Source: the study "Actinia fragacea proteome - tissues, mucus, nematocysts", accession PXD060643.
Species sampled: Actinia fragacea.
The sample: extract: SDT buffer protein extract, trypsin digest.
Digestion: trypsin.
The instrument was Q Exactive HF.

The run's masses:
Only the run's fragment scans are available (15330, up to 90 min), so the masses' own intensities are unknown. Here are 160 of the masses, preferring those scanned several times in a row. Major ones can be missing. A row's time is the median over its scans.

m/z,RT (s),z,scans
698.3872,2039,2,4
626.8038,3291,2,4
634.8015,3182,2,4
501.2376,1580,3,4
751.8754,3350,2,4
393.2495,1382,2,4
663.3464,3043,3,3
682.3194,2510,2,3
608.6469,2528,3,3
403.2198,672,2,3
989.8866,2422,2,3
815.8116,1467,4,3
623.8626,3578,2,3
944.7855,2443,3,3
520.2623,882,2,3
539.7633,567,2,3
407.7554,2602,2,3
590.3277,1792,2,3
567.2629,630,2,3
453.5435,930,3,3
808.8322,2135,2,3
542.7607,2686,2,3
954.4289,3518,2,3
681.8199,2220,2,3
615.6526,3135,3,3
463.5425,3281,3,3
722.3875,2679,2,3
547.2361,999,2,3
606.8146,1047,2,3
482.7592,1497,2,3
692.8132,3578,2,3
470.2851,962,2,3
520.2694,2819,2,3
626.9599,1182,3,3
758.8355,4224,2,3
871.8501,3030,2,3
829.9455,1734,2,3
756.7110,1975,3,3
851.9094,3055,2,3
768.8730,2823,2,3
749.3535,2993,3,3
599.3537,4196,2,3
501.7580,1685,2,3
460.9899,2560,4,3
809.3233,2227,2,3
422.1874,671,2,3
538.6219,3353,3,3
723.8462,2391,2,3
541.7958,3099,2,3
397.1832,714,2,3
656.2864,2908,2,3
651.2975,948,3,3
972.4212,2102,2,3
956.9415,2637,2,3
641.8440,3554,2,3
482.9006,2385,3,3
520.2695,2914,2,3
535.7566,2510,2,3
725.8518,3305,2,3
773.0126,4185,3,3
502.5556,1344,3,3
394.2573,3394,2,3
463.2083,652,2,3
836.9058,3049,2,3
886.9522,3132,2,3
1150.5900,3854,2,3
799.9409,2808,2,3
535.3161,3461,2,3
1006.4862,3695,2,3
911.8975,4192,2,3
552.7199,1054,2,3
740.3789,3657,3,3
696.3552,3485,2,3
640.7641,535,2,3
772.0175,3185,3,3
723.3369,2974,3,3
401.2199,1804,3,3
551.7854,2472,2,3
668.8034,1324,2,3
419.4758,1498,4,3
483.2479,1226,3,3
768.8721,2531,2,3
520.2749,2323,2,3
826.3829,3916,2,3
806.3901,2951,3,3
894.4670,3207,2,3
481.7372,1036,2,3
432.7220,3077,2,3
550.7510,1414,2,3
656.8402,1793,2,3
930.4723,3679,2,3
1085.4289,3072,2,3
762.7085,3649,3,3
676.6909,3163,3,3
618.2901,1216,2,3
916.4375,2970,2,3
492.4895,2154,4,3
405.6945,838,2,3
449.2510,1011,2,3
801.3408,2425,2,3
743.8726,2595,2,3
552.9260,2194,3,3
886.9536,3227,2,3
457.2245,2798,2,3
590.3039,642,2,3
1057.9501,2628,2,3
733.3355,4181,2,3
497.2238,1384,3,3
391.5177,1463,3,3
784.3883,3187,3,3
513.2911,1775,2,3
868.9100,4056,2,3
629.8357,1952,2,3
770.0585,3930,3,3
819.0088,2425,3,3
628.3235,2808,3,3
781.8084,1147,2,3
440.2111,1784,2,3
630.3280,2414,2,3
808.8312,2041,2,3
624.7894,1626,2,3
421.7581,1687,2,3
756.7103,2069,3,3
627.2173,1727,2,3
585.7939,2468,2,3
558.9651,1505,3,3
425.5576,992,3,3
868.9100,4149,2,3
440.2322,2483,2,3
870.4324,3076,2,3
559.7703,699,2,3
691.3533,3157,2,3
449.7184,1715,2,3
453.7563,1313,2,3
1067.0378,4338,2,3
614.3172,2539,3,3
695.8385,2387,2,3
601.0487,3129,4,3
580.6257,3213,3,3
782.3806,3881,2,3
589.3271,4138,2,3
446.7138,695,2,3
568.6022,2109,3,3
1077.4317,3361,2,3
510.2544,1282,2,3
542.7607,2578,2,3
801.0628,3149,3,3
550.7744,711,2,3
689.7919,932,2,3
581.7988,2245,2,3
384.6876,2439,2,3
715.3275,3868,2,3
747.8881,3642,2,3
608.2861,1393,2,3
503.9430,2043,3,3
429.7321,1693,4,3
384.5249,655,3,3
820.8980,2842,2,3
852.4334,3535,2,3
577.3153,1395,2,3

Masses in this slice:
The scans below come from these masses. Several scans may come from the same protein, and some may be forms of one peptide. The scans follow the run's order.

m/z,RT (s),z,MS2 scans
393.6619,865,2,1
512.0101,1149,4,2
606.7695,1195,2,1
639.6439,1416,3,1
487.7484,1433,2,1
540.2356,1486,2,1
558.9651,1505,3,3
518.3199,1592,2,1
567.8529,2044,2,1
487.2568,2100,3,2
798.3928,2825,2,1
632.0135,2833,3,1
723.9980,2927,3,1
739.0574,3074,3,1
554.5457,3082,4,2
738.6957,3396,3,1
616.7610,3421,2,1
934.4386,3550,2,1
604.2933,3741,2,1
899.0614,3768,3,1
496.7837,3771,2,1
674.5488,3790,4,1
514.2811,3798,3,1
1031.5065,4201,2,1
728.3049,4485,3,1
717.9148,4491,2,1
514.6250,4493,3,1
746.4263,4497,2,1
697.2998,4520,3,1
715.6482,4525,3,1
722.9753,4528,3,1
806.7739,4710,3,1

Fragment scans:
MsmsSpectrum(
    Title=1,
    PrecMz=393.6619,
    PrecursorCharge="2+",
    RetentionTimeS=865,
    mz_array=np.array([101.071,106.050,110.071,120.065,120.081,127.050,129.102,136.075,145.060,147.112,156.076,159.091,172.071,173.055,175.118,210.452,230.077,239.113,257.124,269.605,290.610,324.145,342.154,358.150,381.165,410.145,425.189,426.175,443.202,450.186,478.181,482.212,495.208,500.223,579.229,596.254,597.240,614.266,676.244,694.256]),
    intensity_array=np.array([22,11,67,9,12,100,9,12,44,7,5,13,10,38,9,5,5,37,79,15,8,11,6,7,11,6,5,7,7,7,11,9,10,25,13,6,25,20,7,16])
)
Shortlist:
1. GDNGWHT (confidence 99%)
Ion assignments:
m/z 110.071: immonium H
m/z 120.065: y1
m/z 145.060: a2
m/z 159.091: immonium W
m/z 172.071: internal NG
m/z 173.055: b2
m/z 230.077: internal DN
m/z 239.113: y2-H2O
m/z 257.124: y2
m/z 324.145: internal WH
m/z 358.150: internal NGW
m/z 381.165: internal GWH
m/z 425.189: y3-H2O
m/z 443.202: y3
m/z 482.212: y4-H2O
m/z 495.208: internal NGWH
m/z 500.223: y4
m/z 596.254: y5-H2O
m/z 597.240: y5-NH3
m/z 614.266: y5

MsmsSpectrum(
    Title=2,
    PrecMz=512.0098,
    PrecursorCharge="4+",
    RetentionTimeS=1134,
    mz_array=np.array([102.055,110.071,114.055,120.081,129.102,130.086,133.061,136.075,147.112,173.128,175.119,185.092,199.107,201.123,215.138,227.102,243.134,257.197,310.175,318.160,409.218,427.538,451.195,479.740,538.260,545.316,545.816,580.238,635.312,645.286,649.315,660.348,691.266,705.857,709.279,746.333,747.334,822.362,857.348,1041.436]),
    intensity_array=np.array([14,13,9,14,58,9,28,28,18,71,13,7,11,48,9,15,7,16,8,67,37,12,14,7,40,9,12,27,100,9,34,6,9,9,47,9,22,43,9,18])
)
Shortlist:
1. KKPSPEKEEEDLPEYAR (confidence 90%)
Ion assignments:
m/z 102.055: immonium E
m/z 129.102: b2^2
m/z 136.075: immonium Y
m/z 175.119: y1
m/z 185.092: internal PS
m/z 199.107: internal PE-CO
m/z 227.102: internal PE
m/z 257.197: b2
m/z 318.160: y5^2
m/z 409.218: y3
m/z 538.260: y4
m/z 635.312: y5
m/z 649.315: b11^2
m/z 705.857: b12^2

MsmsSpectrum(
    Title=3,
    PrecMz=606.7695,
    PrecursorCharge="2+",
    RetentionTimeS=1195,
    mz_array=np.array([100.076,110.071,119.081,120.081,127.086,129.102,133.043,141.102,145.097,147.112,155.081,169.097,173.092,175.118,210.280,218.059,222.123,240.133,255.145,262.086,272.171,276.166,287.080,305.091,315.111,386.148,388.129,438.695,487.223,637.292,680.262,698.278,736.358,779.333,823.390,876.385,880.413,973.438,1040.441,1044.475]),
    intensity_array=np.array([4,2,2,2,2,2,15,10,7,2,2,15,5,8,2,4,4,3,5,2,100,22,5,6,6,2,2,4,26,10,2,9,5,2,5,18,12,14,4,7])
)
Shortlist:
1. ATC(cam)GSVSYDPR (confidence 99%)
Ion assignments:
m/z 133.043: immonium C(cam)
m/z 145.097: a2
m/z 155.081: b2-H2O
m/z 173.092: b2
m/z 175.118: y1
m/z 218.059: internal C(cam)G
m/z 255.145: y2-NH3
m/z 262.086: internal TC(cam)
m/z 272.171: y2
m/z 287.080: internal C(cam)GS-H2O
m/z 305.091: internal C(cam)GS
m/z 315.111: b3-H2O
m/z 637.292: y5
m/z 736.358: y6
m/z 823.390: y7
m/z 880.413: y8
m/z 1040.441: y9

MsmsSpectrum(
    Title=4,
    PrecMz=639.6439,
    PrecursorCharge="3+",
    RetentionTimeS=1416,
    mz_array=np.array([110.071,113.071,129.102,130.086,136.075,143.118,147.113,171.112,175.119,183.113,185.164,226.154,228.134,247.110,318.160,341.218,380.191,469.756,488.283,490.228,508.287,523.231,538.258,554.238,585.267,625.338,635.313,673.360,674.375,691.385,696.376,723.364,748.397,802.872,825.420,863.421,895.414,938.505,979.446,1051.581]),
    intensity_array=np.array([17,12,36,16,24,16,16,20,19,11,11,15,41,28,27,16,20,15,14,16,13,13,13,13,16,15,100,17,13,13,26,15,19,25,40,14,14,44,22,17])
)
Against scan 2, the neutral mass is about 128.10 Da lighter. The peaks in common include scan 2's y1, y4, y5 and y5^2. Moved by the same mass, divided by the ion's charge: scan 2's b11^2 to 585.267 (b10^2 here).
Shortlist:
1. KPSPEKEEEDLPEYAR (confidence 90%)
Ion assignments:
m/z 136.075: immonium Y
m/z 175.119: y1
m/z 226.154: b2
m/z 318.160: y5^2
m/z 538.258: y4
m/z 585.267: b10^2
m/z 635.313: y5
m/z 748.397: y6
m/z 802.872: y13^2
m/z 863.421: y7

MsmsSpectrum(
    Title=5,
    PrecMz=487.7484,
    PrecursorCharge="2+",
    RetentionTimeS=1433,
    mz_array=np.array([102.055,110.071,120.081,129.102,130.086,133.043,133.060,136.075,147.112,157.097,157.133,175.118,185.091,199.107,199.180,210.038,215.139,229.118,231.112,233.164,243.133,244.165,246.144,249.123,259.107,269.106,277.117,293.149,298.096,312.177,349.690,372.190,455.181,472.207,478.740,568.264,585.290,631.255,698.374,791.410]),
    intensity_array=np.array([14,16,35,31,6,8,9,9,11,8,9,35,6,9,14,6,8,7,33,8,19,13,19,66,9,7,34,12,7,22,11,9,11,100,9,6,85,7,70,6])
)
Shortlist:
1. EFLIC(cam)HR (confidence 99%)
Ion assignments:
m/z 102.055: a1
m/z 110.071: immonium H
m/z 120.081: immonium F
m/z 133.043: immonium C(cam)
m/z 175.118: y1
m/z 249.123: a2
m/z 259.107: b2-H2O
m/z 277.117: b2
m/z 293.149: y4^2
m/z 298.096: internal C(cam)H
m/z 312.177: y2
m/z 349.690: y5^2
m/z 372.190: b3-H2O
m/z 455.181: y3-NH3
m/z 472.207: y3
m/z 478.740: parent-H2O^2
m/z 568.264: y4-NH3
m/z 585.290: y4
m/z 698.374: y5

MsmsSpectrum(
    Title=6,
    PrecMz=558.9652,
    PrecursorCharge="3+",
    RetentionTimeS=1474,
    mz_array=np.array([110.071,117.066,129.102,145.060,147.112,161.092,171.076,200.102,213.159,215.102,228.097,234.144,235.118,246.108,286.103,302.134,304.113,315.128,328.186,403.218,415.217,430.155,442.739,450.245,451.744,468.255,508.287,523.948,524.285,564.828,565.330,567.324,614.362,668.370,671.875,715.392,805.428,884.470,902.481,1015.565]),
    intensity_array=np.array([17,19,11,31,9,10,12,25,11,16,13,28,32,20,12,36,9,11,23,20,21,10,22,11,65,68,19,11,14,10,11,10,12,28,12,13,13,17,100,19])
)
Shortlist:
1. SGTSDVILPHTVPHSK (confidence 99%)
Ion assignments:
m/z 110.071: immonium H
m/z 117.066: a2
m/z 129.102: y1-H2O
m/z 145.060: b2
m/z 147.112: y1
m/z 213.159: internal VI
m/z 215.102: internal DV
m/z 228.097: b3-H2O
m/z 234.144: y2
m/z 235.118: internal PH
m/z 246.108: b3
m/z 286.103: internal TSD-H2O
m/z 302.134: internal SDV
m/z 304.113: internal TSD
m/z 315.128: b4-H2O
m/z 328.186: internal DVI
m/z 403.218: y7^2
m/z 415.217: internal SDVI
m/z 430.155: b5-H2O
m/z 442.739: y8-H2O^2
m/z 450.245: y4-H2O
m/z 451.744: y8^2
m/z 468.255: y4
m/z 508.287: y9^2
m/z 564.828: y10^2
m/z 565.330: y10^2 M+1
m/z 567.324: y5
m/z 614.362: y11^2
m/z 668.370: y6
m/z 671.875: y12^2
m/z 715.392: y13^2
m/z 805.428: y7
m/z 884.470: y8-H2O
m/z 902.481: y8
m/z 1015.565: y9

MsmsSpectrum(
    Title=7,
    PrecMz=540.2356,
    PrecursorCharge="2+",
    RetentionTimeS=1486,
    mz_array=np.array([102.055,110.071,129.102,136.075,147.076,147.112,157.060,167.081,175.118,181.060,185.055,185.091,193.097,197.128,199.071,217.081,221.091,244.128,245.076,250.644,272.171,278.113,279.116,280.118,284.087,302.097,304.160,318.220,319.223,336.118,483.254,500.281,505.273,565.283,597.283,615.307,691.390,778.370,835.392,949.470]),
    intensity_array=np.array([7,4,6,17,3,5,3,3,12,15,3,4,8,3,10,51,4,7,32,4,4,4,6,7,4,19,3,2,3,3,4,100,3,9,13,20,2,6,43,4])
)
Shortlist:
1. DEGYDPVER (confidence 99%)
Ion assignments:
m/z 102.055: immonium E
m/z 136.075: immonium Y
m/z 175.118: y1
m/z 193.097: internal GY-CO
m/z 197.128: internal PV
m/z 217.081: a2
m/z 221.091: internal GY
m/z 245.076: b2
m/z 250.644: y4^2
m/z 284.087: b3-H2O
m/z 302.097: b3
m/z 304.160: y2
m/z 336.118: internal GYD
m/z 483.254: y4-NH3
m/z 500.281: y4
m/z 615.307: y5
m/z 778.370: y6
m/z 835.392: y7

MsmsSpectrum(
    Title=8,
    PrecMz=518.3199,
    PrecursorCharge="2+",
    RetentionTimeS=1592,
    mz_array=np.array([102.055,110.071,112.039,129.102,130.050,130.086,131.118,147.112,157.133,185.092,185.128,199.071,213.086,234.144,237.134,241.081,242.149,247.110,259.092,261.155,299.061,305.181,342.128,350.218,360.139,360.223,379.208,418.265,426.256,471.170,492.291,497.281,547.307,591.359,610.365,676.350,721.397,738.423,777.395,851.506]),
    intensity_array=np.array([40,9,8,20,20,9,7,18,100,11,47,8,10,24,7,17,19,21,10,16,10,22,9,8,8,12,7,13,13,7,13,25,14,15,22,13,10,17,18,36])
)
Shortlist:
1. AILQIHVNK (confidence 99%)
Ion assignments:
m/z 110.071: immonium H
m/z 129.102: y1-H2O
m/z 130.086: y1-NH3
m/z 147.112: y1
m/z 157.133: a2
m/z 185.128: b2
m/z 237.134: internal HV
m/z 242.149: internal LQ
m/z 261.155: y2
m/z 350.218: internal IHV
m/z 360.223: y3
m/z 379.208: internal QIH
m/z 426.256: y7^2
m/z 492.291: internal LQIH
m/z 497.281: y4
m/z 610.365: y5
m/z 721.397: y6-NH3
m/z 738.423: y6
m/z 851.506: y7

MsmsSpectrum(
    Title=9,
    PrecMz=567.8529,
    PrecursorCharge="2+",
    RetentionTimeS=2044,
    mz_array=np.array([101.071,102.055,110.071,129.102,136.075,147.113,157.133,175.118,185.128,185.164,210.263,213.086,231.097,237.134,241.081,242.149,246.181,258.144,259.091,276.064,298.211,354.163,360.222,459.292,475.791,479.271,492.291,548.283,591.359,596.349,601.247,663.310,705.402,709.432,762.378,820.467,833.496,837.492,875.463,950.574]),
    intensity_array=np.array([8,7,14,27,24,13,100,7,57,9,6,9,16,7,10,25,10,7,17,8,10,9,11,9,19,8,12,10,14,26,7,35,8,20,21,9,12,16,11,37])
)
Against scan 8, the neutral mass is about 99.07 Da heavier. The peaks in common include scan 8's b2. Shifted by that mass: that scan's y1 to 246.181 (y2 here), y2 to 360.222 (y3 here), y3 to 459.292 (y4 here), y4 to 596.349 (y5 here), y5 to 709.432 (y6 here).
Shortlist:
1. AILQIHVNKV (confidence 99%)
Ion assignments:
m/z 101.071: immonium Q
m/z 110.071: immonium H
m/z 157.133: a2
m/z 185.128: b2
m/z 237.134: internal HV
m/z 242.149: internal LQ
m/z 246.181: y2
m/z 298.211: b3
m/z 360.222: y3
m/z 459.292: y4
m/z 475.791: y8^2
m/z 479.271: internal HVNK
m/z 492.291: internal LQIH
m/z 596.349: y5
m/z 709.432: y6
m/z 820.467: y7-NH3
m/z 837.492: y7
m/z 950.574: y8
Apparently also in the isolation window: EELVDC(cam)LQK [z=2] - y1 147.113, b2 259.091, y4 548.283, y5 663.310, y6 762.378, y7 875.463

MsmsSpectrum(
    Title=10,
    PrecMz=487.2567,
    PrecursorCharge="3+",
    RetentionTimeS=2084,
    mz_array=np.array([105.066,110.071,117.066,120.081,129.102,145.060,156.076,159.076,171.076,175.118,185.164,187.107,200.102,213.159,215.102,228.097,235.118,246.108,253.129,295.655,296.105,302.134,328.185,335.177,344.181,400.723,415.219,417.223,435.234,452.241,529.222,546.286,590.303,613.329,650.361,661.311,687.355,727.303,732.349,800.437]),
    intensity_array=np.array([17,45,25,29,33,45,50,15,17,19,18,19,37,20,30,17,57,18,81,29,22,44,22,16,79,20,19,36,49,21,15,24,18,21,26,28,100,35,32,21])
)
Compared with scan 6, the neutral mass is about 215.13 Da lighter. Recurring here: scan 6's b2 and b3. Moved by the same mass, divided by the ion's charge: scan 6's y4 to 253.129 (y2 here), y7 to 590.303 (y5 here), y7^2 to 295.655 (y5^2 here), y8 to 687.355 (y6 here), y8^2 to 344.181 (y6^2 here).
Shortlist:
1. SGTSDVILPHTVPH (confidence 99%)
Ion assignments:
m/z 110.071: immonium H
m/z 117.066: a2
m/z 145.060: b2
m/z 156.076: y1
m/z 159.076: internal GT
m/z 185.164: internal VI-CO
m/z 187.107: internal DV-CO
m/z 213.159: internal VI
m/z 215.102: internal DV
m/z 228.097: b3-H2O
m/z 235.118: y2-H2O
m/z 246.108: b3
m/z 253.129: y2
m/z 295.655: y5^2
m/z 302.134: internal SDV
m/z 328.185: internal DVI
m/z 335.177: y6-H2O^2
m/z 344.181: y6^2
m/z 400.723: y7^2
m/z 415.219: internal SDVI
m/z 435.234: y4-H2O
m/z 529.222: b6-H2O
m/z 590.303: y5
m/z 687.355: y6
m/z 800.437: y7

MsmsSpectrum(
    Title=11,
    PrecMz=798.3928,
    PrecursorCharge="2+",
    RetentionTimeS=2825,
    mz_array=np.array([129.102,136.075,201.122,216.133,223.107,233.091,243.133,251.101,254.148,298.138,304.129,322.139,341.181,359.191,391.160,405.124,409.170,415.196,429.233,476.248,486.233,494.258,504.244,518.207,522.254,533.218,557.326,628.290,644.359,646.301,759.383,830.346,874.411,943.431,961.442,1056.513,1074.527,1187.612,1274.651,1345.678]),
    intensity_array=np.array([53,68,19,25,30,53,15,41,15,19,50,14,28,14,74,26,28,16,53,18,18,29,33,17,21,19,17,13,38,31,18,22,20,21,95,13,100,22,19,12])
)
Shortlist:
1. YSASIISDDSKPAEL (confidence 99%)
Ion assignments:
m/z 136.075: immonium Y
m/z 201.122: internal SI
m/z 216.133: internal SK
m/z 223.107: a2
m/z 233.091: b2-H2O
m/z 243.133: y2-H2O
m/z 251.101: b2
m/z 298.138: internal PAE
m/z 304.129: b3-H2O
m/z 322.139: b3
m/z 359.191: internal SASI
m/z 391.160: b4-H2O
m/z 405.124: internal SDDS
m/z 409.170: b4
m/z 429.233: y4
m/z 494.258: a5
m/z 504.244: b5-H2O
m/z 522.254: b5
m/z 557.326: y5
m/z 644.359: y6
m/z 759.383: y7
m/z 874.411: y8
m/z 943.431: y9-H2O
m/z 961.442: y9
m/z 1056.513: y10-H2O
m/z 1074.527: y10
m/z 1187.612: y11
m/z 1274.651: y12
m/z 1345.678: y13

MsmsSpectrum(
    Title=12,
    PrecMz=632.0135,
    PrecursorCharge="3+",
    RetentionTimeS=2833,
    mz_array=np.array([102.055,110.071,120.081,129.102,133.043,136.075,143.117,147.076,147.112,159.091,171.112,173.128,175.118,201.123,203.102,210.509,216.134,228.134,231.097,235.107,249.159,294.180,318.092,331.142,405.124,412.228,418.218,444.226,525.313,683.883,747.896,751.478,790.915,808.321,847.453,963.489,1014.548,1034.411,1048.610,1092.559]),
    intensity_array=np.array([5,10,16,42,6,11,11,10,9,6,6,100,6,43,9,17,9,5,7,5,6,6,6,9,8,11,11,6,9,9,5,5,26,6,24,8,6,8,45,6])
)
Shortlist:
1. SIISDDSKPAELLLHGAK (confidence 90%)
Ion assignments:
m/z 102.055: immonium E
m/z 110.071: immonium H
m/z 129.102: y1-H2O
m/z 147.112: y1
m/z 173.128: a2
m/z 201.123: b2
m/z 216.134: internal SK
m/z 318.092: internal SDD
m/z 405.124: internal SDDS
m/z 412.228: y4
m/z 525.313: y5
m/z 751.478: y7
m/z 790.915: y15^2
m/z 847.453: y16^2
m/z 1048.610: y10

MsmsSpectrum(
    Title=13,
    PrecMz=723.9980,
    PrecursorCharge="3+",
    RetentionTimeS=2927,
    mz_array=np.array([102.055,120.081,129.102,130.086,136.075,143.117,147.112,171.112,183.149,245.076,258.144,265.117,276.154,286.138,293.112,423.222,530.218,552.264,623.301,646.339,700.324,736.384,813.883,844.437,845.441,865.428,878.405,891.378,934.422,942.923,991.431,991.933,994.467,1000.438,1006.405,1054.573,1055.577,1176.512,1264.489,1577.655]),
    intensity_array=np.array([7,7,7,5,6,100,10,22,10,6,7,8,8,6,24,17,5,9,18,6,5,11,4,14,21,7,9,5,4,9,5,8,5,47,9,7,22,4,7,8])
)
Shortlist: unknown

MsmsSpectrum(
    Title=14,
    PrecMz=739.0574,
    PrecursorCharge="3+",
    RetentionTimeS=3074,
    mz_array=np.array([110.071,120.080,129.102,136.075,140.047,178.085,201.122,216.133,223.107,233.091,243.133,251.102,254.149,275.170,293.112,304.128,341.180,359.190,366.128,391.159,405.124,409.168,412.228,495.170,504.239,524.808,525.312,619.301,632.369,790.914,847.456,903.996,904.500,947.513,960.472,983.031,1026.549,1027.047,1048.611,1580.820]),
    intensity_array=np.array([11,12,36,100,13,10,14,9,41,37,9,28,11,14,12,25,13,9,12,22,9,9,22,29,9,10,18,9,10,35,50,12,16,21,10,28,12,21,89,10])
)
Relative to scan 12, the neutral mass is about 321.13 Da heavier. Recurring here: that scan's y4, y5, y10, y15^2 and y16^2.
Shortlist:
1. YSASIISDDSKPAELLLHGAK (confidence 99%)
Ion assignments:
m/z 110.071: immonium H
m/z 129.102: y1-H2O
m/z 136.075: immonium Y
m/z 201.122: y2-NH3
m/z 216.133: internal SK
m/z 223.107: a2
m/z 233.091: b2-H2O
m/z 243.133: internal EL
m/z 251.102: b2
m/z 275.170: y3
m/z 304.128: b3-H2O
m/z 359.190: internal SASI
m/z 391.159: b4-H2O
m/z 405.124: internal SDDS
m/z 409.168: b4
m/z 412.228: y4
m/z 504.239: b5-H2O
m/z 524.808: y10^2
m/z 525.312: y5
m/z 632.369: y12^2
m/z 790.914: y15^2
m/z 847.456: y16^2
m/z 903.996: y17^2
m/z 904.500: y17^2 M+1
m/z 947.513: y18^2
m/z 983.031: y19^2
m/z 1026.549: y20^2
m/z 1027.047: y20^2 M+1
m/z 1048.611: y10
m/z 1580.820: y15

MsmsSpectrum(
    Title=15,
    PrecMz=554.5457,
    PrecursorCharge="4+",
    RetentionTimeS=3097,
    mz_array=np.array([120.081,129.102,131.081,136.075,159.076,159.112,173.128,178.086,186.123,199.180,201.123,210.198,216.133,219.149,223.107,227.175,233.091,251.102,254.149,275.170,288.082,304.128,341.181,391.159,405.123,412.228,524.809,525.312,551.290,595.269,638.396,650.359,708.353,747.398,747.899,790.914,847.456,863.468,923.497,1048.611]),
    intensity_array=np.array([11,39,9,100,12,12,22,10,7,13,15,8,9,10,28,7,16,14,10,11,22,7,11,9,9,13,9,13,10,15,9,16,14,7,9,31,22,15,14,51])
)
Same neutral mass as scan 14, in a different charge state and at about the same time. Recurring here: that scan's b2, y3, y4, y5, y10, y10^2, y15^2 and y16^2.
Shortlist:
1. YSASIISDDSKPAELLLHGAK (confidence 90%)
Ion assignments:
m/z 129.102: y1-H2O
m/z 131.081: internal SA-CO
m/z 136.075: immonium Y
m/z 159.076: internal SA
m/z 199.180: internal II-CO
m/z 201.123: y2-NH3
m/z 216.133: internal SK
m/z 223.107: a2
m/z 227.175: internal II
m/z 233.091: b2-H2O
m/z 251.102: b2
m/z 275.170: y3
m/z 304.128: b3-H2O
m/z 391.159: b4-H2O
m/z 405.123: internal SDDS
m/z 412.228: y4
m/z 524.809: y10^2
m/z 525.312: y5
m/z 638.396: y6
m/z 747.398: y14^2
m/z 747.899: y14^2 M+1
m/z 790.914: y15^2
m/z 847.456: y16^2
m/z 1048.611: y10

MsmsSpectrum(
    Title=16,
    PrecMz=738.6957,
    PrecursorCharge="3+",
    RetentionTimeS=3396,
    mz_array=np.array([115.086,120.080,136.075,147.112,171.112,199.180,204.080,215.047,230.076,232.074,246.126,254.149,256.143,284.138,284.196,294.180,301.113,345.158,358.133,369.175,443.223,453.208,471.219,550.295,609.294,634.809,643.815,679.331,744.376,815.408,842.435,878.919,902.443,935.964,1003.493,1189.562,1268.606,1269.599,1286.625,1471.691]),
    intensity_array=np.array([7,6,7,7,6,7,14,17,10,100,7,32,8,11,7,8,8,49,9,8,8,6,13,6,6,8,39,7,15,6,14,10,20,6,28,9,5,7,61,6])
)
Shortlist:
1. AC(cam)IIGLDGGAPWTSAGHANAFK (confidence 99%)
Ion assignments:
m/z 120.080: immonium F
m/z 147.112: y1
m/z 171.112: internal IG
m/z 204.080: a2
m/z 230.076: internal DGG
m/z 232.074: b2
m/z 256.143: internal PW-CO
m/z 284.138: internal PW
m/z 284.196: internal IIG
m/z 294.180: y2
m/z 301.113: internal DGGA
m/z 345.158: b3
m/z 550.295: y5
m/z 634.809: y12-H2O^2
m/z 643.815: y12^2
m/z 679.331: y13^2
m/z 744.376: y7
m/z 815.408: y8
m/z 878.919: y18^2
m/z 902.443: y9
m/z 1003.493: y10
m/z 1189.562: y11
m/z 1268.606: y12-H2O
m/z 1269.599: y12-NH3
m/z 1286.625: y12
m/z 1471.691: y15

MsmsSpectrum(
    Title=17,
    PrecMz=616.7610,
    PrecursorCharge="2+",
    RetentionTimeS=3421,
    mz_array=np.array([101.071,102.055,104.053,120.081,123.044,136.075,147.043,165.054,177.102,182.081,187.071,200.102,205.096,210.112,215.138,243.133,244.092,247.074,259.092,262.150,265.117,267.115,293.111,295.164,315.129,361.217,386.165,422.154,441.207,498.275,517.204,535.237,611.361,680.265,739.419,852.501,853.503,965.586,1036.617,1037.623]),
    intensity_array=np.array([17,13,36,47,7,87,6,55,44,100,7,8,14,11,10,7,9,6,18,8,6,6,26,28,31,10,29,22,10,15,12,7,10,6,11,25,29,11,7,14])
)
Shortlist:
1. ADQAMYEELY (confidence 99%)
Ion assignments:
m/z 101.071: immonium Q
m/z 102.055: immonium E
m/z 104.053: immonium M
m/z 136.075: immonium Y
m/z 182.081: y1
m/z 187.071: b2
m/z 200.102: internal QA
m/z 215.138: internal EL-CO
m/z 243.133: internal EL
m/z 244.092: internal DQ
m/z 259.092: internal EE
m/z 265.117: internal YE-CO
m/z 293.111: internal YE
m/z 295.164: y2
m/z 315.129: b3
m/z 386.165: b4
m/z 422.154: internal YEE
m/z 517.204: b5
m/z 535.237: y4-H2O
m/z 680.265: b6

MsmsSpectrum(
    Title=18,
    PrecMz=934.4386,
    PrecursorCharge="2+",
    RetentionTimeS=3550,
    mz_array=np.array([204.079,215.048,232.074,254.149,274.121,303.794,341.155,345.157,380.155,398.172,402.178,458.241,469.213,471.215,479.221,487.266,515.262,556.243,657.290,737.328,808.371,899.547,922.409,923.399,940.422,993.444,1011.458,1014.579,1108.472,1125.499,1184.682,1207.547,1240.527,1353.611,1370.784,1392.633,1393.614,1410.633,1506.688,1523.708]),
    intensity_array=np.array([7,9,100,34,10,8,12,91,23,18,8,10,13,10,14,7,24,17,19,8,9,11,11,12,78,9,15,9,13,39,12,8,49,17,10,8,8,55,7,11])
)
Compared with scan 16, the neutral mass is about 346.20 Da lighter. Shared peaks include that scan's b2 and b3. Shifted by that mass: that scan's y7 to 398.172 (y4 here), y8 to 469.213 (y5 here), y9 to 556.243 (y6 here), y10 to 657.290 (y7 here), y12 to 940.422 (y9 here).
Shortlist:
1. AC(cam)IIGLDGGAPWTSAGHAN (confidence 99%)
Ion assignments:
m/z 204.079: a2
m/z 232.074: b2
m/z 274.121: internal C(cam)I
m/z 341.155: y3
m/z 345.157: b3
m/z 398.172: y4
m/z 458.241: b4
m/z 469.213: y5
m/z 487.266: a5
m/z 515.262: b5
m/z 556.243: y6
m/z 657.290: y7
m/z 922.409: y9-H2O
m/z 923.399: y9-NH3
m/z 940.422: y9
m/z 993.444: y10-H2O
m/z 1011.458: y10
m/z 1108.472: y12-NH3
m/z 1125.499: y12
m/z 1240.527: y13
m/z 1353.611: y14
m/z 1392.633: y15-H2O
m/z 1393.614: y15-NH3
m/z 1410.633: y15
m/z 1506.688: y16-NH3
m/z 1523.708: y16

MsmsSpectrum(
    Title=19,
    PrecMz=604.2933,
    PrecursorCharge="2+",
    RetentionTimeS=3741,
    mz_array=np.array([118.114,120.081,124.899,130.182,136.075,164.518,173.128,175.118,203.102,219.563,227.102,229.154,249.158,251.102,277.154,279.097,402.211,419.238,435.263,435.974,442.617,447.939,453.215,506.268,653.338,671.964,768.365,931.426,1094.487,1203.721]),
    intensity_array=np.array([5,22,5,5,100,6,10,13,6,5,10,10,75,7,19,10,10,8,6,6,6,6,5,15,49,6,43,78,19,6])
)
Shortlist:
1. LYYDFSPFR (confidence 99%)
Ion assignments:
m/z 120.081: immonium F
m/z 136.075: immonium Y
m/z 175.118: y1
m/z 249.158: a2
m/z 251.102: internal YD-CO
m/z 277.154: b2
m/z 279.097: internal YD
m/z 402.211: y3-NH3
m/z 419.238: y3
m/z 506.268: y4
m/z 653.338: y5
m/z 768.365: y6
m/z 931.426: y7
m/z 1094.487: y8

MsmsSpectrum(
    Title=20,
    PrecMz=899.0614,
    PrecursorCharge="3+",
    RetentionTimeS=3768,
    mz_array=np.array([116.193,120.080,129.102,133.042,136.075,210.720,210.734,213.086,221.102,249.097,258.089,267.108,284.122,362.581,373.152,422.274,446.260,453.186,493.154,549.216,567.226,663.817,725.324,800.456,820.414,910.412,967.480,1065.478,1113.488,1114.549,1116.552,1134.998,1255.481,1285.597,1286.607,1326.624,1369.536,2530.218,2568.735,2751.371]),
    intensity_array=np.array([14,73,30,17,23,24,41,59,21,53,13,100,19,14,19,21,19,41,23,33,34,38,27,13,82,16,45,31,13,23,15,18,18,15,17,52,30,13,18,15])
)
Shortlist:
1. EHWNPVFDDDNPDFFGPEDFKK (confidence 90%)
Ion assignments:
m/z 120.080: immonium F
m/z 129.102: y1-H2O
m/z 213.086: internal PD
m/z 249.097: b2-H2O
m/z 267.108: b2
m/z 284.122: internal GPE
m/z 422.274: y3
m/z 453.186: b3
m/z 493.154: internal FDDD
m/z 549.216: b4-H2O
m/z 567.226: b4
m/z 663.817: y11^2
m/z 820.414: y7
m/z 910.412: b7
m/z 967.480: y8
m/z 1113.488: y19-NH3^2
m/z 1114.549: y9
m/z 1255.481: b10
m/z 1326.624: y11
m/z 1369.536: b11

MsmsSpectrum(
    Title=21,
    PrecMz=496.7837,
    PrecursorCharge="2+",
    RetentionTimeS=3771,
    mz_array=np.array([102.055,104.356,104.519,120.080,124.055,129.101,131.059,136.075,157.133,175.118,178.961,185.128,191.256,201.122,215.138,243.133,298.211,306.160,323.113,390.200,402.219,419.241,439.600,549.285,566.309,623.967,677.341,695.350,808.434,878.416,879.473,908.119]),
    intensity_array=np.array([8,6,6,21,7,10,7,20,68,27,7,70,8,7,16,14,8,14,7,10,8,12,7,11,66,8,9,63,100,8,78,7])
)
Shortlist:
1. IALEFLMR (confidence 99%)
Ion assignments:
m/z 102.055: immonium E
m/z 120.080: immonium F
m/z 157.133: a2
m/z 175.118: y1
m/z 185.128: b2
m/z 215.138: internal LE-CO
m/z 243.133: internal LE
m/z 298.211: b3
m/z 306.160: y2
m/z 390.200: internal LEF
m/z 402.219: y3-NH3
m/z 419.241: y3
m/z 549.285: y4-NH3
m/z 566.309: y4
m/z 677.341: y5-H2O
m/z 695.350: y5
m/z 808.434: y6
m/z 879.473: y7

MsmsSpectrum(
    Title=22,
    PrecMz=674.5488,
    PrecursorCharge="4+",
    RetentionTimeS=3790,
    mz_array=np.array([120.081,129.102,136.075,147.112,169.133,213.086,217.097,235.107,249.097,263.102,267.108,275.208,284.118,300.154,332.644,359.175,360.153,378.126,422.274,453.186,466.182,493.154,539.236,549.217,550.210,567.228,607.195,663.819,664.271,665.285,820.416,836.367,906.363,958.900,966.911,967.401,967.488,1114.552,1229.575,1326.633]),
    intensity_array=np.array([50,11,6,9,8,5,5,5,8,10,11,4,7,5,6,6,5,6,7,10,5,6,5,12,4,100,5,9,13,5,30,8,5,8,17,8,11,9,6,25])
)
Same neutral mass as scan 20, at another charge and at about the same time. Recurring here: that scan's b3, b4, y3, y7, y8, y9, y11 and y11^2.
Shortlist:
1. EHWNPVFDDDNPDFFGPEDFKK (confidence 99%)
Ion assignments:
m/z 120.081: immonium F
m/z 129.102: y1-H2O
m/z 147.112: y1
m/z 213.086: internal PD
m/z 235.107: internal FD-CO
m/z 249.097: b2-H2O
m/z 263.102: internal FD
m/z 267.108: b2
m/z 275.208: y2
m/z 284.118: b4^2
m/z 332.644: b5^2
m/z 360.153: internal PDF
m/z 378.126: internal FDD
m/z 422.274: y3
m/z 453.186: b3
m/z 493.154: internal FDDD
m/z 539.236: a4
m/z 549.217: b4-H2O
m/z 567.228: b4
m/z 663.819: y11^2
m/z 820.416: y7
m/z 967.488: y8
m/z 1114.552: y9
m/z 1229.575: y10
m/z 1326.633: y11

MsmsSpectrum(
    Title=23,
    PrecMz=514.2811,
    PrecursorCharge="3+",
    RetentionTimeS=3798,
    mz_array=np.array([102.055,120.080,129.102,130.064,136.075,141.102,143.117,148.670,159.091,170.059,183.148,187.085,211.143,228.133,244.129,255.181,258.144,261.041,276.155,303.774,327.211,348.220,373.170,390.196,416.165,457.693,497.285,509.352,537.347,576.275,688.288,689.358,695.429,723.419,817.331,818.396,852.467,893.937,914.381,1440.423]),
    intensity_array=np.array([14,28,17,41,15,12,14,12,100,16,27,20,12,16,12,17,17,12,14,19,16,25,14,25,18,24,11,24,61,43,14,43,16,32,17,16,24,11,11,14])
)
Shortlist:
1. GLRPLWELWNEK (confidence 99%)
Ion assignments:
m/z 102.055: immonium E
m/z 129.102: y1-H2O
m/z 143.117: a2
m/z 159.091: immonium W
m/z 183.148: internal PL-CO
m/z 187.085: y3-NH3^2
m/z 211.143: internal PL
m/z 258.144: y2-H2O
m/z 276.155: y2
m/z 327.211: b3
m/z 373.170: y3-NH3
m/z 390.196: y3
m/z 509.352: a5
m/z 537.347: b5
m/z 576.275: y4
m/z 689.358: y5
m/z 695.429: a6
m/z 723.419: b6
m/z 818.396: y6
m/z 852.467: b7

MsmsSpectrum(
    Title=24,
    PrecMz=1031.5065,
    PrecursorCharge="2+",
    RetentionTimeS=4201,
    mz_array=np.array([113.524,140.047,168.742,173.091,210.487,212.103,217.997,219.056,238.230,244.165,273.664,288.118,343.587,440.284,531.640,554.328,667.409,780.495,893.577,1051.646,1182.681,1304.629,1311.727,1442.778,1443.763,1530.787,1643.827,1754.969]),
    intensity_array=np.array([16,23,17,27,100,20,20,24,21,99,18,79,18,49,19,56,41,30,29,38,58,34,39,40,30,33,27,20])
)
Shortlist:
1. TADMNSMEMSALIINPVPK (confidence 99%)
Ion assignments:
m/z 173.091: b2
m/z 212.103: internal NP
m/z 244.165: y2
m/z 288.118: b3
m/z 440.284: y4
m/z 554.328: y5
m/z 667.409: y6
m/z 780.495: y7
m/z 893.577: y8
m/z 1051.646: y10
m/z 1182.681: y11
m/z 1311.727: y12
m/z 1442.778: y13
m/z 1643.827: y15

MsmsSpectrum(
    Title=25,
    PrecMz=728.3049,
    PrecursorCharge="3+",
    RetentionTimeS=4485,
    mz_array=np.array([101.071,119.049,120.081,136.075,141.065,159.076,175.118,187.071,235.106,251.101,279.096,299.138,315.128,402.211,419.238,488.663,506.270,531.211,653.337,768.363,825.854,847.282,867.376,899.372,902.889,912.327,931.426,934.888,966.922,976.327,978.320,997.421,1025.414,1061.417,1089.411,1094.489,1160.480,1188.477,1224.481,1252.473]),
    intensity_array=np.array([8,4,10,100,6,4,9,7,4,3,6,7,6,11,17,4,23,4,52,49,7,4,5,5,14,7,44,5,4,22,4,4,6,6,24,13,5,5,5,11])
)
Relative to scan 19, this peptide measures about 975.32 Da heavier. The peaks in common include scan 19's y1, y3, y4, y5, y6, y7 and y8. Shifted by that mass: that scan's b2 to 1252.473 (b10 here).
Shortlist:
1. ADQAM(ox)YEELYYDFSPFR, carrying a sodium ion in place of a proton (+21.982 Da) at an undetermined site (confidence 90%)
Ion assignments:
m/z 101.071: immonium Q
m/z 120.081: immonium F
m/z 136.075: immonium Y
m/z 159.076: a2
m/z 175.118: y1
m/z 187.071: b2
m/z 235.106: internal FS
m/z 251.101: internal YD-CO
m/z 279.096: internal YD
m/z 315.128: b3
m/z 402.211: y3-NH3
m/z 419.238: y3
m/z 506.270: y4
m/z 653.337: y5
m/z 768.363: y6
m/z 825.854: y12^2
m/z 847.282: b7
m/z 867.376: y13-CH4SO^2
m/z 899.372: y13^2
m/z 902.889: y14-CH4SO^2
m/z 912.327: b8-CH4SO
m/z 931.426: y7
m/z 934.888: y14^2
m/z 976.327: b8
m/z 1025.414: b9-CH4SO
m/z 1061.417: a9
m/z 1089.411: b9
m/z 1094.489: y8
m/z 1188.477: b10-CH4SO
m/z 1224.481: a10
m/z 1252.473: b10

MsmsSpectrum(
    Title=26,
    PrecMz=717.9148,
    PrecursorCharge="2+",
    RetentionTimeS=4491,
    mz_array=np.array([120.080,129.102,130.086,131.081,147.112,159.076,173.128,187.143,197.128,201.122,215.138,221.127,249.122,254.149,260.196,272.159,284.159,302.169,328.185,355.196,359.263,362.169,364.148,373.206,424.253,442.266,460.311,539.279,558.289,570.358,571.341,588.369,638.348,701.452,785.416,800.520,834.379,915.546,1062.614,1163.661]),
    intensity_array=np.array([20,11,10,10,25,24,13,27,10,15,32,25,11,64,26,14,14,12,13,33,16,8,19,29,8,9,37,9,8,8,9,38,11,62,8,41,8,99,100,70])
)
Shortlist:
1. ASLTFDVLQTVLK (confidence 99%)
Ion assignments:
m/z 120.080: immonium F
m/z 129.102: y1-H2O
m/z 130.086: y1-NH3
m/z 131.081: a2
m/z 147.112: y1
m/z 159.076: b2
m/z 173.128: internal SL-CO
m/z 187.143: internal LT-CO
m/z 197.128: internal LT-H2O
m/z 201.122: internal SL
m/z 215.138: internal LT
m/z 221.127: internal TF-CO
m/z 249.122: internal TF
m/z 254.149: b3-H2O
m/z 260.196: y2
m/z 272.159: b3
m/z 284.159: internal SLT-H2O
m/z 302.169: internal SLT
m/z 328.185: internal DVL
m/z 355.196: b4-H2O
m/z 359.263: y3
m/z 362.169: internal FDV
m/z 364.148: internal TFD
m/z 373.206: b4
m/z 442.266: internal VLQT
m/z 460.311: y4
m/z 570.358: y5-H2O
m/z 571.341: y5-NH3
m/z 588.369: y5
m/z 701.452: y6
m/z 800.520: y7
m/z 915.546: y8
m/z 1062.614: y9
m/z 1163.661: y10

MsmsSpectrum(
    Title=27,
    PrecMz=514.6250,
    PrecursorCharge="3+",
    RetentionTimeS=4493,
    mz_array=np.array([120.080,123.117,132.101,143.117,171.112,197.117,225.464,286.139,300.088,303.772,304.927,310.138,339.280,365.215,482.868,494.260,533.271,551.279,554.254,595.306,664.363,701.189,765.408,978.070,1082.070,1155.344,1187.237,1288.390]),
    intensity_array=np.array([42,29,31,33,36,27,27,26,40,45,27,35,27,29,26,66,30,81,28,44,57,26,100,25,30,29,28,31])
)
Shortlist:
1. LGPPDAILGITEAFK (confidence 99%)
Ion assignments:
m/z 120.080: immonium F
m/z 143.117: a2
m/z 171.112: b2
m/z 310.138: internal PPD
m/z 365.215: b4
m/z 494.260: y4
m/z 533.271: b6-H2O
m/z 551.279: b6
m/z 595.306: y5
m/z 664.363: b7
m/z 765.408: y7

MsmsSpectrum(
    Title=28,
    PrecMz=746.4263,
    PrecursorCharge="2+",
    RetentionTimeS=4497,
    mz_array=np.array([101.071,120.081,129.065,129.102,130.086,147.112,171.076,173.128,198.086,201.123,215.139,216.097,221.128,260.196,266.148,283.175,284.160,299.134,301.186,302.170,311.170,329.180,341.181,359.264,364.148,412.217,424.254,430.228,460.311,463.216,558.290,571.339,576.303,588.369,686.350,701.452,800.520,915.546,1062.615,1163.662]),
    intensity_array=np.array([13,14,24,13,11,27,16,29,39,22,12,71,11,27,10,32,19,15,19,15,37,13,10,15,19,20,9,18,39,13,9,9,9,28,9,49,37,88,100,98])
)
Relative to scan 26, the neutral mass is about 57.02 Da heavier. Shared peaks include that scan's y3, y4, y5, y6, y7, y8, y9 and y10. Moved by the same mass: that scan's b2 to 216.097 (b3 here), b3 to 329.180 (b4 here), b4 to 430.228 (b5 here).
Shortlist:
1. GASLTFDVLQTVLK (confidence 99%)
Ion assignments:
m/z 101.071: a2
m/z 120.081: immonium F
m/z 129.065: b2
m/z 129.102: y1-H2O
m/z 130.086: y1-NH3
m/z 147.112: y1
m/z 173.128: internal SL-CO
m/z 198.086: b3-H2O
m/z 201.123: internal SL
m/z 215.139: internal LT
m/z 216.097: b3
m/z 260.196: y2
m/z 284.160: internal SLT-H2O
m/z 301.186: a4
m/z 302.170: internal SLT
m/z 311.170: b4-H2O
m/z 329.180: b4
m/z 359.264: y3
m/z 364.148: internal TFD
m/z 412.217: b5-H2O
m/z 430.228: b5
m/z 460.311: y4
m/z 463.216: internal TFDV
m/z 571.339: y5-NH3
m/z 588.369: y5
m/z 701.452: y6
m/z 800.520: y7
m/z 915.546: y8
m/z 1062.615: y9
m/z 1163.662: y10

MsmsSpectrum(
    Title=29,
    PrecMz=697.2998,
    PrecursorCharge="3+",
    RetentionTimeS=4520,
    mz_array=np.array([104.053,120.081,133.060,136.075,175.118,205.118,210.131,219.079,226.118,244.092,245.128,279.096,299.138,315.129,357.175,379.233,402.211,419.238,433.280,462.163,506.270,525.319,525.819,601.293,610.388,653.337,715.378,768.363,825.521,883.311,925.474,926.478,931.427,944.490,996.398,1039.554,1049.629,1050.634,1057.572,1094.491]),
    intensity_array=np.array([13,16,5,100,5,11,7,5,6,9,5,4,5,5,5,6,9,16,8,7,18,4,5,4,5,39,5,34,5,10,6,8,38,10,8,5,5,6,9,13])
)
Against scan 25, this peptide measures about 93.02 Da lighter. Recurring here: that scan's y1, y3, y4, y5, y6, y7 and y8. Shifted by that mass: that scan's b8 to 883.311 (b7 here), b9 to 996.398 (b8 here).
Shortlist:
1. DQAM(ox)YEELYYDFSPFR (confidence 99%)
Ion assignments:
m/z 104.053: immonium M
m/z 120.081: immonium F
m/z 136.075: immonium Y
m/z 175.118: y1
m/z 219.079: internal AM(ox)
m/z 244.092: b2
m/z 245.128: y4-NH3^2
m/z 279.096: internal YD
m/z 315.129: b3
m/z 402.211: y3-NH3
m/z 419.238: y3
m/z 462.163: b4
m/z 506.270: y4
m/z 653.337: y5
m/z 768.363: y6
m/z 883.311: b7
m/z 931.427: y7
m/z 996.398: b8
m/z 1094.491: y8

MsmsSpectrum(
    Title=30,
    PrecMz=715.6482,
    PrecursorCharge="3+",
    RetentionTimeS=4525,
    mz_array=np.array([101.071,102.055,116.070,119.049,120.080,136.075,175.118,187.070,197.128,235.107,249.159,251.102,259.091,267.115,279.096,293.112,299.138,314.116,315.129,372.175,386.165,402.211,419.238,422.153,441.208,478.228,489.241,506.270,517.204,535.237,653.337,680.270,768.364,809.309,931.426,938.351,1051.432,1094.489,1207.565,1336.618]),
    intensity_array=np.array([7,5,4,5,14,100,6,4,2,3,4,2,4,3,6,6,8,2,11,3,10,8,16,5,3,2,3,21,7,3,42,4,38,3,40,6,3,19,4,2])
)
Compared with scan 17, this peptide measures about 912.42 Da heavier. Recurring here: scan 17's b2, b3, b4, b5 and b6. Moved by the same mass: that scan's y1 to 1094.489 (y8 here), y2 to 1207.565 (y9 here).
Shortlist:
1. ADQAMYEELYYDFSPFR (confidence 99%)
Ion assignments:
m/z 101.071: immonium Q
m/z 102.055: immonium E
m/z 120.080: immonium F
m/z 136.075: immonium Y
m/z 175.118: y1
m/z 187.070: b2
m/z 235.107: internal FS
m/z 251.102: internal YD-CO
m/z 259.091: internal EE
m/z 279.096: internal YD
m/z 293.112: internal YE
m/z 315.129: b3
m/z 372.175: internal EEL
m/z 386.165: b4
m/z 402.211: y3-NH3
m/z 419.238: y3
m/z 422.153: internal YEE
m/z 489.241: y4-NH3
m/z 506.270: y4
m/z 517.204: b5
m/z 535.237: internal YEEL
m/z 653.337: y5
m/z 680.270: b6
m/z 768.364: y6
m/z 809.309: b7
m/z 931.426: y7
m/z 938.351: b8
m/z 1051.432: b9
m/z 1094.489: y8
m/z 1207.565: y9
m/z 1336.618: y10

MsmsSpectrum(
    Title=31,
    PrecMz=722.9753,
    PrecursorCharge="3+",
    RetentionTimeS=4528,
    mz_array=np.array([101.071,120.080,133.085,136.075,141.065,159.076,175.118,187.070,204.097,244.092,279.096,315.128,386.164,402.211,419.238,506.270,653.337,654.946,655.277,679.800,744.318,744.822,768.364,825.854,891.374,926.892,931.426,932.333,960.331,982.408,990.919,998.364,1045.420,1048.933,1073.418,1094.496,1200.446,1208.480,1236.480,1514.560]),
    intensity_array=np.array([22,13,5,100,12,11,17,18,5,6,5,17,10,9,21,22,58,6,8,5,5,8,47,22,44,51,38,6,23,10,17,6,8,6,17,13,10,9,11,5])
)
Against scan 25, this peptide measures about 15.99 Da lighter. Shared peaks include that scan's y1, y3, y4, y5, y6, y7, y8 and y12^2. Shifted by that mass, divided by the ion's charge: scan 25's b8 to 960.331, b9 to 1073.418, b10 to 1236.480, y13^2 to 891.374, y14^2 to 926.892.
Shortlist:
1. ADQAMYEELYYDFSPFR, carrying a sodium ion in place of a proton (+21.982 Da) at an undetermined site (confidence 90%)
Ion assignments:
m/z 101.071: immonium Q
m/z 120.080: immonium F
m/z 136.075: immonium Y
m/z 159.076: a2
m/z 175.118: y1
m/z 187.070: b2
m/z 244.092: internal DQ
m/z 279.096: internal YD
m/z 315.128: b3
m/z 386.164: b4
m/z 402.211: y3-NH3
m/z 419.238: y3
m/z 506.270: y4
m/z 653.337: y5
m/z 679.800: y10^2
m/z 744.318: y11^2
m/z 744.822: y11^2 M+1
m/z 768.364: y6
m/z 825.854: y12^2
m/z 891.374: y13^2
m/z 926.892: y14^2
m/z 931.426: y7
m/z 932.333: a8
m/z 960.331: b8
m/z 982.408: y15-NH3^2
m/z 990.919: y15^2
m/z 1045.420: a9
m/z 1073.418: b9
m/z 1094.496: y8
m/z 1208.480: a10
m/z 1236.480: b10
m/z 1514.560: b12

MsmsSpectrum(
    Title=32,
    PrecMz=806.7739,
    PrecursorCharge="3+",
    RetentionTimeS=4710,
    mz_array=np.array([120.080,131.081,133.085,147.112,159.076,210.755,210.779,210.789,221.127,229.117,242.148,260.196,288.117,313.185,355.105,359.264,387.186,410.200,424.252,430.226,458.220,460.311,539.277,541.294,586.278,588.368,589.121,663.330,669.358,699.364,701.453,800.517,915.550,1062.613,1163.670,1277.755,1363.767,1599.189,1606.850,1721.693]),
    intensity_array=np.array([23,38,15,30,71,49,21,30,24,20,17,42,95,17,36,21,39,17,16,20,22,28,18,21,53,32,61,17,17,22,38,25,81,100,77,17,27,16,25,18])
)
Relative to scan 28, this peptide measures about 926.46 Da heavier. Shared peaks include that scan's y3, y4, y5, y6, y7, y8, y9 and y10.
Shortlist:
1. SAEVAGAIIDGASLTFDVLQTVLK (confidence 99%)
Ion assignments:
m/z 120.080: immonium F
m/z 131.081: a2
m/z 147.112: y1
m/z 159.076: b2
m/z 229.117: internal EV
m/z 242.148: internal LQ
m/z 260.196: y2
m/z 288.117: b3
m/z 313.185: internal AGAI
m/z 359.264: y3
m/z 387.186: b4
m/z 430.226: a5
m/z 458.220: b5
m/z 460.311: y4
m/z 586.278: b7
m/z 588.368: y5
m/z 699.364: b8
m/z 701.453: y6
m/z 800.517: y7
m/z 915.550: y8
m/z 1062.613: y9
m/z 1163.670: y10
m/z 1363.767: y12
m/z 1606.850: y15

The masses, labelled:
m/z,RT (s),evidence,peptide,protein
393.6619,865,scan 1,GDNGWHT,DELTA-actitoxin-Afr1c (A0A515MEN7)
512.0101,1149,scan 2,KKPSPEKEEEDLPEYAR,Nucleobindin-2-like (A0A6P8IEY0)
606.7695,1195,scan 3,ATC(cam)GSVSYDPR,Galaxin-like (A0A6P8J5B9)
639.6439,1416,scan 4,KPSPEKEEEDLPEYAR,Nucleobindin-2-like (A0A6P8IEY0)
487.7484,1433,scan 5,EFLIC(cam)HR,Uncharacterized protein LOC116296656 (A0A6P8I6C6)
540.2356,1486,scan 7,DEGYDPVER,Nucleobindin-2-like (A0A6P8IEY0)
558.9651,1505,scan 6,SGTSDVILPHTVPHSK,DELTA-actitoxin-Afr1c (A0A515MEN7)
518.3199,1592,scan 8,AILQIHVNK,DELTA-actitoxin-Afr1c (A0A515MEN7)
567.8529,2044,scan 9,AILQIHVNKV,DELTA-actitoxin-Afr1c (A0A515MEN7)
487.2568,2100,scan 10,SGTSDVILPHTVPH,DELTA-actitoxin-Afr1c (A0A515MEN7)
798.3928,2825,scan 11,YSASIISDDSKPAEL,Uncharacterized protein LOC116296656 (A0A6P8I6C6)
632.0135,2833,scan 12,SIISDDSKPAELLLHGAK,Uncharacterized protein LOC116296656 (A0A6P8I6C6)
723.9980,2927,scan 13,unlabelled,-
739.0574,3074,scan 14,YSASIISDDSKPAELLLHGAK,Uncharacterized protein LOC116296656 (A0A6P8I6C6)
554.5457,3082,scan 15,YSASIISDDSKPAELLLHGAK,Uncharacterized protein LOC116296656 (A0A6P8I6C6)
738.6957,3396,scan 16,AC(cam)IIGLDGGAPWTSAGHANAFK,Profilin (A0A6P8HWP0)
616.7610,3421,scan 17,ADQAMYEELY,DELTA-actitoxin-Afr1c (A0A515MEN7)
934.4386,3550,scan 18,AC(cam)IIGLDGGAPWTSAGHAN,Profilin (A0A6P8HWP0)
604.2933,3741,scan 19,LYYDFSPFR,DELTA-actitoxin-Afr1c (A0A515MEN7)
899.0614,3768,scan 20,EHWNPVFDDDNPDFFGPEDFKK,Nucleobindin-2-like (A0A6P8IEY0)
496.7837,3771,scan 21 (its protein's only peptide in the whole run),IALEFLMR,Uncharacterized protein LOC116292825 (A0A6P8HTV0) (rests on one peptide)
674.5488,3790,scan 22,EHWNPVFDDDNPDFFGPEDFKK,Nucleobindin-2-like (A0A6P8IEY0)
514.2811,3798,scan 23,GLRPLWELWNEK,Uncharacterized protein LOC116295440 (A0A6P8HRU5)
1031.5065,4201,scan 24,TADMNSMEMSALIINPVPK,Uncharacterized protein LOC116295440 (A0A6P8HRU5)
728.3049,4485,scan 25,ADQAM(ox)YEELYYDFSPFR with a sodium ion in place of a proton (+21.982 Da) (unlocalised),DELTA-actitoxin-Afr1c (A0A515MEN7)
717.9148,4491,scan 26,ASLTFDVLQTVLK,DELTA-actitoxin-Afr1c (A0A515MEN7)
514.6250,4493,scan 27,LGPPDAILGITEAFK,"Aspartate aminotransferase, mitochondrial (A0A6P8H6T5)"
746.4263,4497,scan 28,GASLTFDVLQTVLK,DELTA-actitoxin-Afr1c (A0A515MEN7)
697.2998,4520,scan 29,DQAM(ox)YEELYYDFSPFR,DELTA-actitoxin-Afr1c (A0A515MEN7)
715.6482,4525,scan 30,ADQAMYEELYYDFSPFR,DELTA-actitoxin-Afr1c (A0A515MEN7)
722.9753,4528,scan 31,ADQAMYEELYYDFSPFR with a sodium ion in place of a proton (+21.982 Da) (unlocalised),DELTA-actitoxin-Afr1c (A0A515MEN7)
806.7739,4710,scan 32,SAEVAGAIIDGASLTFDVLQTVLK,DELTA-actitoxin-Afr1c (A0A515MEN7)

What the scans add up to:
- Scans 1, 6, 8, 9, 10, 17, 19, 25, 26, 28, 29, 30, 31 and 32: 12 peptides of DELTA-actitoxin-Afr1c (A0A515MEN7, Actinia fragacea). These scans cover residues 1-24, 54-69, 128-151 and 170-179 of its 179 residues.
- Scans 2, 4, 7, 20 and 22: 4 peptides of Nucleobindin-2-like (LOC116300255, A0A6P8IEY0, Actinia tenebrosa). These scans cover residues 28-44, 120-141 and 267-275 of its 373 residues.
- Scans 5, 11, 12, 14 and 15: 4 peptides of Uncharacterized protein LOC116296656 (LOC116296656, A0A6P8I6C6, Actinia tenebrosa). These scans cover residues 43-49 and 61-81 of its 115 residues.
- Scans 16 and 18: 2 peptides of Profilin (LOC116295971, A0A6P8HWP0, Actinia tenebrosa). These scans cover residues 26-47 of its 140 residues.
- Scans 23 and 24: 2 peptides of Uncharacterized protein LOC116295440 (LOC116295440, A0A6P8HRU5, Actinia tenebrosa). These scans cover residues 1180-1210 of its 1272 residues.